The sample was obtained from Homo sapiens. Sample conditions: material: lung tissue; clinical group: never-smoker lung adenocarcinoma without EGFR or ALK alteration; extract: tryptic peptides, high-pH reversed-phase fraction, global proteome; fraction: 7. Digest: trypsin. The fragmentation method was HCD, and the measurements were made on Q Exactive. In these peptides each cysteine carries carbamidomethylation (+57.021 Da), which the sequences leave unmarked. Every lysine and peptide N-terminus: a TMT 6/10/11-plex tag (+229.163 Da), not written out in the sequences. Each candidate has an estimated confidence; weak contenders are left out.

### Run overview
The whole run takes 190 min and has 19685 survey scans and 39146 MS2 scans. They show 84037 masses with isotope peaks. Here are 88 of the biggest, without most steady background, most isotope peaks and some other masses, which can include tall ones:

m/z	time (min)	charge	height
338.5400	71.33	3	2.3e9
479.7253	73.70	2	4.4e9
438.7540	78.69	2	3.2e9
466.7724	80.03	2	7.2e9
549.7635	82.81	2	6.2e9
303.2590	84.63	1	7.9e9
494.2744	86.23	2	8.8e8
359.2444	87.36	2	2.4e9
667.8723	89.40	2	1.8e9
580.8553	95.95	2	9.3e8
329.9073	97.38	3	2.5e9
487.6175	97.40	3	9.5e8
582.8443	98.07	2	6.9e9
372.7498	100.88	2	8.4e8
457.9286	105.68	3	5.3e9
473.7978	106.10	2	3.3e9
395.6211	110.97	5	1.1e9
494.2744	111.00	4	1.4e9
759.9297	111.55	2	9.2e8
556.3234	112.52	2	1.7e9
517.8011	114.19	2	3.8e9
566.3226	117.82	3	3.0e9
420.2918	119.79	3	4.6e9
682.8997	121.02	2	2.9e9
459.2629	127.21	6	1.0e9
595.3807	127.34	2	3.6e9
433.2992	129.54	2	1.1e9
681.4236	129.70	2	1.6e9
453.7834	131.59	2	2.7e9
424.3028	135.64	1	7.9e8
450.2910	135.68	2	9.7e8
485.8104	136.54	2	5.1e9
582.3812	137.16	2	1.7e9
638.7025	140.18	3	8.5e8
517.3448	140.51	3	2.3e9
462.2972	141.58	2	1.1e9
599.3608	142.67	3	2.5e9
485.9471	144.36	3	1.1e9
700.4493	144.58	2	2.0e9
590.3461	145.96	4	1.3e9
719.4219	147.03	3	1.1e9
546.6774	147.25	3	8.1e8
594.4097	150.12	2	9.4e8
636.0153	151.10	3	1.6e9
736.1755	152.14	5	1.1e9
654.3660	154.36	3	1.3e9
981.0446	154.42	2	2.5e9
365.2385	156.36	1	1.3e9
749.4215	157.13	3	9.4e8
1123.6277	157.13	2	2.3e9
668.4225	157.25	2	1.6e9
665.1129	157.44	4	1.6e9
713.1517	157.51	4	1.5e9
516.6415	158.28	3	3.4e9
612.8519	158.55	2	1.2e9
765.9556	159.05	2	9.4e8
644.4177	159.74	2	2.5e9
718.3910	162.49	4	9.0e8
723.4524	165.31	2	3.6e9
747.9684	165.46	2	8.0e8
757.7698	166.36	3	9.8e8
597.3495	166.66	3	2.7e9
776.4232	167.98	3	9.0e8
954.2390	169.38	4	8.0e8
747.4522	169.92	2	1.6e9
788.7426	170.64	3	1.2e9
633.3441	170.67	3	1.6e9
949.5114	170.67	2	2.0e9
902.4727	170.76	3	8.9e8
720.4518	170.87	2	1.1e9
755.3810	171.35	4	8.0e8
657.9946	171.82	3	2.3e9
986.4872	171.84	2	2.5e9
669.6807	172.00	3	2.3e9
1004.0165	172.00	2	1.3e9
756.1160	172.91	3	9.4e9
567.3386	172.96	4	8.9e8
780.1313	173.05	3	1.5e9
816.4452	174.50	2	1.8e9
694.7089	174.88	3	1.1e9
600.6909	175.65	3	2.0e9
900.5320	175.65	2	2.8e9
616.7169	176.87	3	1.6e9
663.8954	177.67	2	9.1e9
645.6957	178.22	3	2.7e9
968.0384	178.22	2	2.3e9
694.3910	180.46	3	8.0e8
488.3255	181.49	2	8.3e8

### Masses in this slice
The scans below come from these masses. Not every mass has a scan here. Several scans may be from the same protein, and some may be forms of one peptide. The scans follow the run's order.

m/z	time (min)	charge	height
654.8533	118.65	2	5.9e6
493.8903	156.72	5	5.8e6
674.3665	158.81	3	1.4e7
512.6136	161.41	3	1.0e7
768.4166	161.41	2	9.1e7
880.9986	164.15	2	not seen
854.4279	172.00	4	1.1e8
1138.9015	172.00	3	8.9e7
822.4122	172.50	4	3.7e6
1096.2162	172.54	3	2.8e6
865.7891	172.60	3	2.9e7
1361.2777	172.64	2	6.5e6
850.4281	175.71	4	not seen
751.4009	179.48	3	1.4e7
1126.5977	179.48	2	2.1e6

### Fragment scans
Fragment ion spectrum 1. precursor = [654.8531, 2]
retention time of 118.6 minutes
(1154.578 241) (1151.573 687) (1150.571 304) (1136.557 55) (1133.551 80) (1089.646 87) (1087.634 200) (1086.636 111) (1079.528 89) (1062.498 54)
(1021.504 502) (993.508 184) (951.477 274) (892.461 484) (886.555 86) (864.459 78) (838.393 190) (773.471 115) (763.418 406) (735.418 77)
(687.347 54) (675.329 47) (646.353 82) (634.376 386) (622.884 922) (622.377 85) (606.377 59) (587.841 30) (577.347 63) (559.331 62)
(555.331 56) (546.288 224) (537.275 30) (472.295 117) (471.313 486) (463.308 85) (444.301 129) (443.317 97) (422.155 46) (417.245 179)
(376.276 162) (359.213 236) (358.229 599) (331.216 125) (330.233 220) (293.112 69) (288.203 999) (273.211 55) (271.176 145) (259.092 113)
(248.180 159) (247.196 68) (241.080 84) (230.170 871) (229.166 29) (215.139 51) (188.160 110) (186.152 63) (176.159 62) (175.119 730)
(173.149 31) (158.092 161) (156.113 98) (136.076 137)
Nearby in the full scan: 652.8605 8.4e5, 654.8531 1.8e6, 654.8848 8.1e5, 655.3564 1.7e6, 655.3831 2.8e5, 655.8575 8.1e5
Peak assignments:
175.119  y_1
288.203  y_2
417.245  y_3
546.288  y_4
675.329  y_5
838.393  y_6
951.477  y_7
358.229  b_1
471.313  b_2
634.376  b_3
763.418  b_4
892.461  b_5
1021.504  b_6
158.092  y_1-NH3
271.176  y_2-NH3
330.233  a_1
443.317  a_2
606.377  a_3
735.418  a_4
993.508  a_6
241.080  internal-EE-H2O
259.092  internal-EE
293.112  internal-YE
422.155  internal-YEE
136.076  immonium Y
230.170  whole tag
Proposed peptide: QLYEEEIR
ID confidence: high
Source protein: Keratin, type II cytoskeletal 8 (KRT8, P05787) (or a close relative)

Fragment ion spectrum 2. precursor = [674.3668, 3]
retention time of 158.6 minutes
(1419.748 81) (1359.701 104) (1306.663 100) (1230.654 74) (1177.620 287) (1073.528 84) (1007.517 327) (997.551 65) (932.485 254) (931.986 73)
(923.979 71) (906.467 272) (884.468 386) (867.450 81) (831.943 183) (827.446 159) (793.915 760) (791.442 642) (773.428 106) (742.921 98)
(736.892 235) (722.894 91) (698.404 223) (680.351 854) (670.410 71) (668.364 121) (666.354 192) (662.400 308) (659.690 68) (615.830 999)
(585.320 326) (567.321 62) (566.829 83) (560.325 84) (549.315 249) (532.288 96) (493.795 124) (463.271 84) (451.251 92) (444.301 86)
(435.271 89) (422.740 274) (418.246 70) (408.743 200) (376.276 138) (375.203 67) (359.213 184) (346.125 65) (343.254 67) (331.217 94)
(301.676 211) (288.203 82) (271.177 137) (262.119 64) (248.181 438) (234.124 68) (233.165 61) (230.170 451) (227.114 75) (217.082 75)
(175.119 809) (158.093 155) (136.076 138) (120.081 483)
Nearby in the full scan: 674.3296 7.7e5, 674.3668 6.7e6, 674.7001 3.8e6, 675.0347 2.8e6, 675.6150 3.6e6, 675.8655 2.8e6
Peak assignments:
175.119  y_1
288.203  y_2
435.271  y_3
549.315  y_4
662.400  y_5
791.442  y_6
906.467  y_7
1007.517  y_8
1177.620  y_10
1306.663  y_11
1419.748  y_12
831.943  y_14^2
359.213  b_1
301.676  b_3^2
422.740  b_5^2
451.251  b_6^2
1230.654  b_9
615.830  b_9^2
1359.701  b_10
680.351  b_10^2
736.892  b_11^2
793.915  b_12^2
867.450  b_13^2
158.093  y_1-NH3
271.177  y_2-NH3
532.288  y_4-NH3
773.428  y_6-H2O
585.320  b_3-NH3
698.404  b_4-NH3
827.446  b_5-NH3
884.468  b_6-NH3
997.551  b_7-NH3
331.217  a_1
418.246  a_2
668.364  parent-H2O^3
217.082  internal-TD
234.124  internal-NF-CO
262.119  internal-NF
346.125  internal-TDE
375.203  internal-INF
120.081  immonium F
230.170  whole tag
Proposed peptide: ESRLEGLTDEINFLR
ID confidence: high
Source protein: Keratin, type II cytoskeletal 8 (KRT8, P05787) (or a close relative)

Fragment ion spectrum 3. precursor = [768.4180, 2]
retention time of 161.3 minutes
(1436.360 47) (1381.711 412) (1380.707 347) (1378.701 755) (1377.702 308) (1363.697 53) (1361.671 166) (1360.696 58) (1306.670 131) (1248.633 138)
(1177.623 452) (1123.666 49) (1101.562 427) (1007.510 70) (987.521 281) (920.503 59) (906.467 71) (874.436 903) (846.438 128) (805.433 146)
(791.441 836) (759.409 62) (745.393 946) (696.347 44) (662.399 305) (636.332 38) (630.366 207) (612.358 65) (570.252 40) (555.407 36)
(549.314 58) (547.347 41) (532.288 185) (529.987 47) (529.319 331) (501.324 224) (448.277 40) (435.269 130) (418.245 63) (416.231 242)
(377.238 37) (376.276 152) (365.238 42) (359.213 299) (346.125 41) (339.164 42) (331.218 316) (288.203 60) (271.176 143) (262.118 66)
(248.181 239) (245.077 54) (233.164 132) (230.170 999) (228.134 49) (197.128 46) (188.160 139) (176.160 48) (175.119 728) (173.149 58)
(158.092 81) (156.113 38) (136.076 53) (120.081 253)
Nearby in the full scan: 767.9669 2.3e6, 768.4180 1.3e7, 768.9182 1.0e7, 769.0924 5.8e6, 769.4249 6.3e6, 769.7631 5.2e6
Relative to scan 2, the neutral mass is about 485.26 Da lighter. The peaks in common include that scan's y_2, y_3, y_4, y_5, y_6, y_7, y_8 and y_10. Shifted by that mass: scan 2's b_9 to 745.393 (b_5 here), b_10 to 874.436 (b_6 here).
Peak assignments:
175.119  y_1
288.203  y_2
435.269  y_3
549.314  y_4
662.399  y_5
791.441  y_6
906.467  y_7
1007.510  y_8
1177.623  y_10
359.213  b_1
416.231  b_2
529.319  b_3
630.366  b_4
745.393  b_5
874.436  b_6
987.521  b_7
1101.562  b_8
1248.633  b_9
158.092  y_1-NH3
271.176  y_2-NH3
418.245  y_3-NH3
532.288  y_4-NH3
612.358  b_4-H2O
331.218  a_1
501.324  a_3
846.438  a_6
759.409  parent-H2O^2
228.134  internal-IN
245.077  internal-DE
262.118  internal-NF
346.125  internal-TDE
120.081  immonium F
230.170  whole tag
Proposed peptide: EGLTDEINFLR
ID confidence: high
Source protein: Keratin, type II cytoskeletal 8 (KRT8, P05787) (or a close relative)

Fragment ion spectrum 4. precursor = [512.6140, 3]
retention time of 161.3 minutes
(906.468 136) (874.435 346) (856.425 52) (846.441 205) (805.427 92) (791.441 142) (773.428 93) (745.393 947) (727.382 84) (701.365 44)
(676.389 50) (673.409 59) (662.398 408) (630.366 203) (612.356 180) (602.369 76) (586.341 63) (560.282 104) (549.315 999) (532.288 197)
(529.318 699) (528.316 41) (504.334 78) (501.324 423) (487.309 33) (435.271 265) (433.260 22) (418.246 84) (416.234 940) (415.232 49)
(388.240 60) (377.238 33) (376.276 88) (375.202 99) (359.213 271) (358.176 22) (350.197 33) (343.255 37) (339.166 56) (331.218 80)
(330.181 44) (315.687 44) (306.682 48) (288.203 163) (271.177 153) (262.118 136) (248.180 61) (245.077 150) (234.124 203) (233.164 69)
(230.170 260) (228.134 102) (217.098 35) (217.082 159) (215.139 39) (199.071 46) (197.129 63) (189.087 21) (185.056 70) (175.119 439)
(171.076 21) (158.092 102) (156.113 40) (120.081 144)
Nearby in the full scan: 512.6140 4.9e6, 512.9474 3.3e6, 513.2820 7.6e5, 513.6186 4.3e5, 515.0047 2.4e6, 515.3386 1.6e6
The same neutral mass as scan 3, in a different charge state and at about the same time. Recurring here: scan 3's b_6, y_1, y_2, y_3, y_4, y_5, y_6 and y_7.
Peak assignments:
175.119  y_1
288.203  y_2
435.271  y_3
549.315  y_4
662.398  y_5
791.441  y_6
906.468  y_7
359.213  b_1
416.234  b_2
529.318  b_3
630.366  b_4
745.393  b_5
874.435  b_6
158.092  y_1-NH3
271.177  y_2-NH3
418.246  y_3-NH3
532.288  y_4-NH3
773.428  y_6-H2O
612.356  b_4-H2O
727.382  b_5-H2O
856.425  b_6-H2O
331.218  a_1
388.240  a_2
501.324  a_3
602.369  a_4
846.441  a_6
189.087  internal-TD-CO
197.129  internal-LT-H2O
199.071  internal-TD-H2O
215.139  internal-LT
217.082  internal-TD
228.134  internal-IN
234.124  internal-NF-CO
245.077  internal-DE
262.118  internal-NF
375.202  internal-INF
120.081  immonium F
230.170  whole tag
Proposed peptide: EGLTDEINFLR
ID confidence: high
Source protein: Keratin, type II cytoskeletal 8 (KRT8, P05787) (or a close relative)

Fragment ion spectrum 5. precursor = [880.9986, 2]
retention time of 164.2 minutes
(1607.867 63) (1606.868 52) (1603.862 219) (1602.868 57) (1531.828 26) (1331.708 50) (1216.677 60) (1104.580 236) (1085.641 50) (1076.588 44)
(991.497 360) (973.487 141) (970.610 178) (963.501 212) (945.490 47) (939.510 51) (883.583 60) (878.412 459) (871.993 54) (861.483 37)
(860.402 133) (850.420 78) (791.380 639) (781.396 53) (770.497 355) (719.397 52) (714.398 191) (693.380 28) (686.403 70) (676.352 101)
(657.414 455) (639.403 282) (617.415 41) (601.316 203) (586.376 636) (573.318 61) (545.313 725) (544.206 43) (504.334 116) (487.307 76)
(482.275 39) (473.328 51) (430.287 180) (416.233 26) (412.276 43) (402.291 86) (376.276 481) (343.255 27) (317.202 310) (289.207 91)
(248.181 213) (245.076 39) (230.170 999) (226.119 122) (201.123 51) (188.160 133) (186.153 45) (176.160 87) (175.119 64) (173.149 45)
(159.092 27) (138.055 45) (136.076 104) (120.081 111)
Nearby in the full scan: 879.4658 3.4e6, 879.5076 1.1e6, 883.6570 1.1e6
Peak assignments:
376.276  y_1
586.376  y_3
657.414  y_4
770.497  y_5
883.583  y_6
970.610  y_7
1085.641  y_8
1216.677  y_9
1331.708  y_10
317.202  b_1
430.287  b_2
545.313  b_3
676.352  b_4
791.380  b_5
878.412  b_6
991.497  b_7
1104.580  b_8
639.403  y_4-H2O
412.276  b_2-H2O
860.402  b_6-H2O
973.487  b_7-H2O
289.207  a_1
402.291  a_2
850.420  a_6
963.501  a_7
1076.588  a_8
871.993  parent-H2O^2
201.123  internal-SI
230.170  whole tag
Proposed peptide: SLDMDSIIAE[-18.0106]VK
ID confidence: fairly high
Source protein: Keratin, type II cytoskeletal 8 (KRT8, P05787) (or a close relative)

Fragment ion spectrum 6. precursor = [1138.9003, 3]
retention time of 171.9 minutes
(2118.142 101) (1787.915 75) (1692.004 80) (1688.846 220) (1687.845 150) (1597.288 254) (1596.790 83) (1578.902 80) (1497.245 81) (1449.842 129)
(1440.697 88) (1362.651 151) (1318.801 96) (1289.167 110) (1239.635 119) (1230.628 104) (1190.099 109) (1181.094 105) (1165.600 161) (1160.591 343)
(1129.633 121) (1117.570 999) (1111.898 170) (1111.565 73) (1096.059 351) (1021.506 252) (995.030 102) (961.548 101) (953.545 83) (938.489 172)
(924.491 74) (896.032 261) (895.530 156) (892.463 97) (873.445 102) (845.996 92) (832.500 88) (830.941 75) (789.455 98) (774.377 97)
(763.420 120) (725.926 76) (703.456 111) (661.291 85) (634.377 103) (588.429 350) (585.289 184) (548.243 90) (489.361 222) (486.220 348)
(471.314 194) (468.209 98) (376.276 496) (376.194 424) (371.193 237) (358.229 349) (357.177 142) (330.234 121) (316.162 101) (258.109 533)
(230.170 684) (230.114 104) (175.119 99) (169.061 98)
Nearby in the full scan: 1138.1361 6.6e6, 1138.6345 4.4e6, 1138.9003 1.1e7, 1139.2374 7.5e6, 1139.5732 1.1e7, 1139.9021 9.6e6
Relative to scan 1, the neutral mass is about 2105.99 Da heavier. Shared peaks include that scan's b_1, b_2, b_3, b_4, b_5, b_6 and y_1.
Peak assignments:
175.119  y_1
376.194  y_3
358.229  b_1
471.314  b_2
634.377  b_3
763.420  b_4
892.463  b_5
1021.506  b_6
830.941  b_11^2
938.489  b_13^2
995.030  b_14^2
1096.059  b_16^2
1190.099  b_18^2
1239.635  b_19^2
1289.167  b_20^2
661.291  y_6-CH4SO
774.377  y_7-CH4SO
873.445  y_8-CH4SO
1160.591  y_11-CH4SO
1362.651  y_13-CH4SO
1117.570  b_7-NH3
1181.094  b_18-H2O^2
1230.628  b_19-H2O^2
330.234  a_1
371.193  internal-ELQ
230.170  whole tag
Proposed peptide: QLYEEEIRELQSQISDTSVVLSM[+15.9949]DNSR
ID confidence: high
Source protein: Keratin, type II cytoskeletal 8 (KRT8, P05787) (or a close relative)

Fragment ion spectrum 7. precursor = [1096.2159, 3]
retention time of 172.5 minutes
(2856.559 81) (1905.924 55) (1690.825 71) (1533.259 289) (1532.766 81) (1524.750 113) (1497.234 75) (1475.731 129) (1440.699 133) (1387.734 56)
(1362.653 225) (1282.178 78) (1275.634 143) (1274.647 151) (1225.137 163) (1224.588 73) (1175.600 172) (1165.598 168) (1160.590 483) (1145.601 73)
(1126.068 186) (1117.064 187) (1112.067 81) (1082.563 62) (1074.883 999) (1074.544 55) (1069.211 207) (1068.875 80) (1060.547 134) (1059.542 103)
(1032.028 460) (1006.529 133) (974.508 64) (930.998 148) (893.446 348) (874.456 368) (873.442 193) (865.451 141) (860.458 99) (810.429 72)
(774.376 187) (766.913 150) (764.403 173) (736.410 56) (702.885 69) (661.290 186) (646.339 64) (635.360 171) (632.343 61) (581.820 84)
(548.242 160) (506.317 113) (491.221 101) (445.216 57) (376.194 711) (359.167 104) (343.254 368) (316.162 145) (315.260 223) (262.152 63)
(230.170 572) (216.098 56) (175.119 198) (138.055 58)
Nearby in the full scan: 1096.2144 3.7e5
Against scan 6, this peptide measures about 128.05 Da lighter. Recurring here: that scan's y_1 and y_3. Moved by the same mass: scan 6's b_2 to 343.254 (b_1 here), b_3 to 506.317 (b_2 here), b_4 to 635.360 (b_3 here), b_5 to 764.403 (b_4 here), b_6 to 893.446 (b_5 here).
Peak assignments:
175.119  y_1
262.152  y_2
376.194  y_3
491.221  y_4
1224.588  y_11
343.254  b_1
506.317  b_2
635.360  b_3
764.403  b_4
893.446  b_5
1006.529  b_6
581.820  b_7^2
646.339  b_8^2
702.885  b_9^2
766.913  b_10^2
810.429  b_11^2
874.456  b_12^2
930.998  b_13^2
974.508  b_14^2
1032.028  b_15^2
1126.068  b_17^2
1175.600  b_18^2
1225.137  b_19^2
359.167  y_3-NH3
661.290  y_6-CH4SO
774.376  y_7-CH4SO
873.442  y_8-CH4SO
1059.542  y_10-CH4SO
1160.590  y_11-CH4SO
1362.653  y_13-CH4SO
1475.731  y_14-CH4SO
1690.825  y_16-CH4SO
1145.601  b_7-NH3
1274.647  b_8-NH3
1387.734  b_9-NH3
865.451  b_12-H2O^2
1117.064  b_17-H2O^2
315.260  a_1
736.410  a_4
1074.883  parent-CH4SO^3
216.098  internal-QS
230.170  whole tag
1060.547  y_10-CH4SO M+1
Proposed peptide: LYEEEIRELQSQISDTSVVLSM[+15.9949]DNSR
ID confidence: high
Source protein: Keratin, type II cytoskeletal 8 (KRT8, P05787) (or a close relative)

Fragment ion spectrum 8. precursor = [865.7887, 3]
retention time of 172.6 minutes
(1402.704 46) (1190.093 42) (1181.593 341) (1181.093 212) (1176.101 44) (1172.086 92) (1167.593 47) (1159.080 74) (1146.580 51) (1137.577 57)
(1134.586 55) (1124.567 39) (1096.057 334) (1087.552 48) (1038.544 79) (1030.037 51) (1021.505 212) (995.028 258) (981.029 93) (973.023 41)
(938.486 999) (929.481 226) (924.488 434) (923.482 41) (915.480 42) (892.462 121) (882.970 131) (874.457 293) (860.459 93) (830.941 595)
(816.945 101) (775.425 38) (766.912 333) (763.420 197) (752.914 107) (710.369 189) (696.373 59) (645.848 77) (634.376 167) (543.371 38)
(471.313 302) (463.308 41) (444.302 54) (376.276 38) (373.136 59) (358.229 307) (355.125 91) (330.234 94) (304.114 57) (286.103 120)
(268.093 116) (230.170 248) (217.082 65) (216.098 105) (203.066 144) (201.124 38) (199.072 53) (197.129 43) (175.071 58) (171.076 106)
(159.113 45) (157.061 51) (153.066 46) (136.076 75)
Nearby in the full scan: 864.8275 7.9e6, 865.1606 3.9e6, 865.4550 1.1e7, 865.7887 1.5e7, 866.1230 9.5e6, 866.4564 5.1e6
Compared with scan 1, the neutral mass is about 1286.65 Da heavier. Recurring here: scan 1's b_1, b_2, b_3, b_4, b_5 and b_6.
Peak assignments:
358.229  b_1
471.313  b_2
634.376  b_3
763.420  b_4
892.462  b_5
1021.505  b_6
1134.586  b_7
645.848  b_8^2
710.369  b_9^2
766.912  b_10^2
830.941  b_11^2
874.457  b_12^2
938.486  b_13^2
995.028  b_14^2
1038.544  b_15^2
1096.057  b_16^2
1146.580  b_17^2
1190.093  b_18^2
1402.704  b_9-NH3
929.481  b_13-H2O^2
1030.037  b_15-NH3^2
1087.552  b_16-NH3^2
1137.577  b_17-H2O^2
1181.093  b_18-H2O^2
1181.593  b_18-NH3^2
330.234  a_1
175.071  internal-SD-CO
199.072  internal-DT-H2O
201.124  internal-IS
203.066  internal-SD
216.098  internal-QS
217.082  internal-DT
286.103  internal-SDT-H2O
304.114  internal-SDT
136.076  immonium Y
230.170  whole tag
Proposed peptide: QLYEEEIRELQSQISDTSVV
ID confidence: fairly high
Source protein: Keratin, type II cytoskeletal 8 (KRT8, P05787) (or a close relative)

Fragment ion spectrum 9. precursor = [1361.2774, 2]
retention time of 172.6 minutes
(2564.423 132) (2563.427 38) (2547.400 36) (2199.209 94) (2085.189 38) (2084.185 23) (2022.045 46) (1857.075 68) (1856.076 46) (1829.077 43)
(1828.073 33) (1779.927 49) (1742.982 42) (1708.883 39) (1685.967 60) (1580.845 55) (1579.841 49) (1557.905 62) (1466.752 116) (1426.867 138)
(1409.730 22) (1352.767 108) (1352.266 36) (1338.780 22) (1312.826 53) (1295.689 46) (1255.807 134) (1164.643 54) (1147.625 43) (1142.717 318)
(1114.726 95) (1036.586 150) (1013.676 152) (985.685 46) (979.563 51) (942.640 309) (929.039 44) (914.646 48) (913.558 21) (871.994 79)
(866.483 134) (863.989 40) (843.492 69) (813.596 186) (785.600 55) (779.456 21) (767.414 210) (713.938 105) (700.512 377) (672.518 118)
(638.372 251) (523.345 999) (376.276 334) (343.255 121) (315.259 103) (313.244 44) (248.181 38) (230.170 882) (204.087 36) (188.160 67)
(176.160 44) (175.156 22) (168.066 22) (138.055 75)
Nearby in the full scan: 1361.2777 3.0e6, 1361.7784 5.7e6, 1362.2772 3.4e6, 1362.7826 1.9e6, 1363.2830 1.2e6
Peak assignments:
376.276  y_1
523.345  y_2
638.372  y_3
767.414  y_4
866.483  y_5
979.563  y_6
1036.586  y_7
1164.643  y_8
1295.689  y_9
1409.730  y_10
1466.752  y_11
1579.841  y_12
1708.883  y_13
1779.927  y_14
2022.045  y_16
343.255  b_1
700.512  b_2
813.596  b_3
942.640  b_4
1013.676  b_5
1142.717  b_6
1255.807  b_7
1312.826  b_8
1426.867  b_9
713.938  b_9^2
1557.905  b_10
779.456  b_10^2
1685.967  b_11
843.492  b_11^2
1742.982  b_12
871.994  b_12^2
1856.076  b_13
2084.185  b_15
2199.209  b_16
1147.625  y_8-NH3
315.259  a_1
672.518  a_2
785.600  a_3
914.646  a_4
985.685  a_5
1114.726  a_6
1828.073  a_13
1352.266  parent-H2O^2
1352.767  parent-NH3^2
230.170  whole tag
1580.845  y_12 M+1
1829.077  a_13 M+1
1857.075  b_13 M+1
2085.189  b_15 M+1
Proposed peptide: LKLEAELGNMQGLVEDFK
ID confidence: high
Source protein: Keratin, type II cytoskeletal 8 (KRT8, P05787) (or a close relative)

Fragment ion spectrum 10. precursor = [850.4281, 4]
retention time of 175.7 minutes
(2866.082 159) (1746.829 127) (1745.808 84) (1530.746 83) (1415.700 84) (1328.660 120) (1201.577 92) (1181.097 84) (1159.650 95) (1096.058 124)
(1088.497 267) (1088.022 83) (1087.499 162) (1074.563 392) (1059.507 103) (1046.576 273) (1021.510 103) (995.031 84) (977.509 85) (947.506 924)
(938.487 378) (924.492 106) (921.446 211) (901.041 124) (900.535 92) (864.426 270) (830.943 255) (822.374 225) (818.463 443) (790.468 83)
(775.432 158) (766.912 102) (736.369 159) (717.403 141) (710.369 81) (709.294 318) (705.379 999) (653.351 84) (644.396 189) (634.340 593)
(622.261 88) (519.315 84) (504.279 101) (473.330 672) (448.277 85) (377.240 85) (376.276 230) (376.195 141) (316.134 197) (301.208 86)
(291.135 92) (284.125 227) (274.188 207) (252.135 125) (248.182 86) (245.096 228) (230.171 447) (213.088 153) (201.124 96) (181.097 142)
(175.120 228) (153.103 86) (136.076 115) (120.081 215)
Relative to scan 6, the neutral mass is about 16.00 Da lighter. Recurring here: scan 6's b_6, b_11^2, b_13^2, b_14^2, b_16^2, y_1 and y_3.
Peak assignments:
175.120  y_1
376.195  y_3
622.261  y_5
709.294  y_6
822.374  y_7
921.446  y_8
1021.510  b_6
710.369  b_9^2
766.912  b_10^2
830.943  b_11^2
938.487  b_13^2
995.031  b_14^2
1096.058  b_16^2
1181.097  b_18-H2O^2
136.076  immonium Y
230.171  whole tag
Proposed peptide: QLYEEEIRELQSQISDTSVVLSMDNSR
ID confidence: high
Source protein: Keratin, type II cytoskeletal 8 (KRT8, P05787) (or a close relative)

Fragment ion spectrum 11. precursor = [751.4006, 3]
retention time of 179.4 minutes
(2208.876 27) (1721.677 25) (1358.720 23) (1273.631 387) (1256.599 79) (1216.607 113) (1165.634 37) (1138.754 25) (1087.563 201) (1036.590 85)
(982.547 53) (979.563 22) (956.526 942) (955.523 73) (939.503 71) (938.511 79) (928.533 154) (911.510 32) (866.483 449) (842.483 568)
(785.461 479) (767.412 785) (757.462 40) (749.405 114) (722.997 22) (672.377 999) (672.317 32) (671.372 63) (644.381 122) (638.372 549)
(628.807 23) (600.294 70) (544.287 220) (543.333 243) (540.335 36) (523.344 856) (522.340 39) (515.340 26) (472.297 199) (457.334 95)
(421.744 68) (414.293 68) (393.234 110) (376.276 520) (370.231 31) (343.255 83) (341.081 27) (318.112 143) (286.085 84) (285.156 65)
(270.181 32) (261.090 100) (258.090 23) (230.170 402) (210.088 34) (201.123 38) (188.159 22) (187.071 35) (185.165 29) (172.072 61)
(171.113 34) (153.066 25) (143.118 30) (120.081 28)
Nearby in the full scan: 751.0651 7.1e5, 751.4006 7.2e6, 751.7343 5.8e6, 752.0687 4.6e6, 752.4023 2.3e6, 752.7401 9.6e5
Compared with scan 9, this peptide measures about 469.36 Da lighter. Recurring here: scan 9's b_1, y_1, y_2, y_3, y_4, y_5, y_6 and y_7. Shifted by that mass: that scan's b_11 to 1216.607 (b_9 here), b_12 to 1273.631 (b_10 here).
Peak assignments:
376.276  y_1
523.344  y_2
638.372  y_3
767.412  y_4
866.483  y_5
979.563  y_6
1036.590  y_7
1165.634  y_8
343.255  b_1
472.297  b_2
543.333  b_3
672.377  b_4
785.461  b_5
842.483  b_6
956.526  b_7
1087.563  b_8
1216.607  b_9
1273.631  b_10
749.405  y_4-H2O
938.511  b_7-H2O
939.503  b_7-NH3
1256.599  b_10-NH3
515.340  a_3
644.381  a_4
757.462  a_5
928.533  a_7
143.118  internal-LG-CO
171.113  internal-LG
172.072  internal-GN
187.071  internal-Q[+0.9840]G
261.090  internal-MQ[+0.9840]
270.181  internal-GLV
285.156  internal-LGN
318.112  internal-MQ[+0.9840]G
120.081  immonium F
230.170  whole tag
Proposed peptide: LEAELGNMQ[+0.9840]GLVEDFK
ID confidence: high
Source protein: Keratin, type II cytoskeletal 8 (KRT8, P05787) (or a close relative)

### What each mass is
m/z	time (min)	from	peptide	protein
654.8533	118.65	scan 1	QLYEEEIR	KRT8 (or a close relative)
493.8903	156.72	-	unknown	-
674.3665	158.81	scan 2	ESRLEGLTDEINFLR	KRT8 (or a close relative)
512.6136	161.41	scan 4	EGLTDEINFLR	KRT8 (or a close relative)
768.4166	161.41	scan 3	EGLTDEINFLR	KRT8 (or a close relative)
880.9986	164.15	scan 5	SLDMDSIIAE[-18.0106]VK	KRT8 (or a close relative)
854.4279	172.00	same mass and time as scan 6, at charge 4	QLYEEEIRELQSQISDTSVVLSM[+15.9949]DNSR	KRT8 (or a close relative)
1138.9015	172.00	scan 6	QLYEEEIRELQSQISDTSVVLSM[+15.9949]DNSR	KRT8 (or a close relative)
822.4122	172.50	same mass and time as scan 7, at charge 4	LYEEEIRELQSQISDTSVVLSM[+15.9949]DNSR	KRT8 (or a close relative)
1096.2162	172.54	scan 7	LYEEEIRELQSQISDTSVVLSM[+15.9949]DNSR	KRT8 (or a close relative)
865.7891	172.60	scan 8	QLYEEEIRELQSQISDTSVV	KRT8 (or a close relative)
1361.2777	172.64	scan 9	LKLEAELGNMQGLVEDFK	KRT8 (or a close relative)
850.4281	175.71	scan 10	QLYEEEIRELQSQISDTSVVLSMDNSR	KRT8 (or a close relative)
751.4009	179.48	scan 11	LEAELGNMQ[+0.9840]GLVEDFK	KRT8 (or a close relative)
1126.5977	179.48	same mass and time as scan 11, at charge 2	LEAELGNMQ[+0.9840]GLVEDFK	KRT8 (or a close relative)

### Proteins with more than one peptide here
- Scans 1, 2, 3, 4, 5, 6, 7, 8, 9, 10 and 11: 9 peptides of Keratin, type II cytoskeletal 8 (KRT8, P05787). These scans cover residues 159-176 and 211-264 of its 483 residues.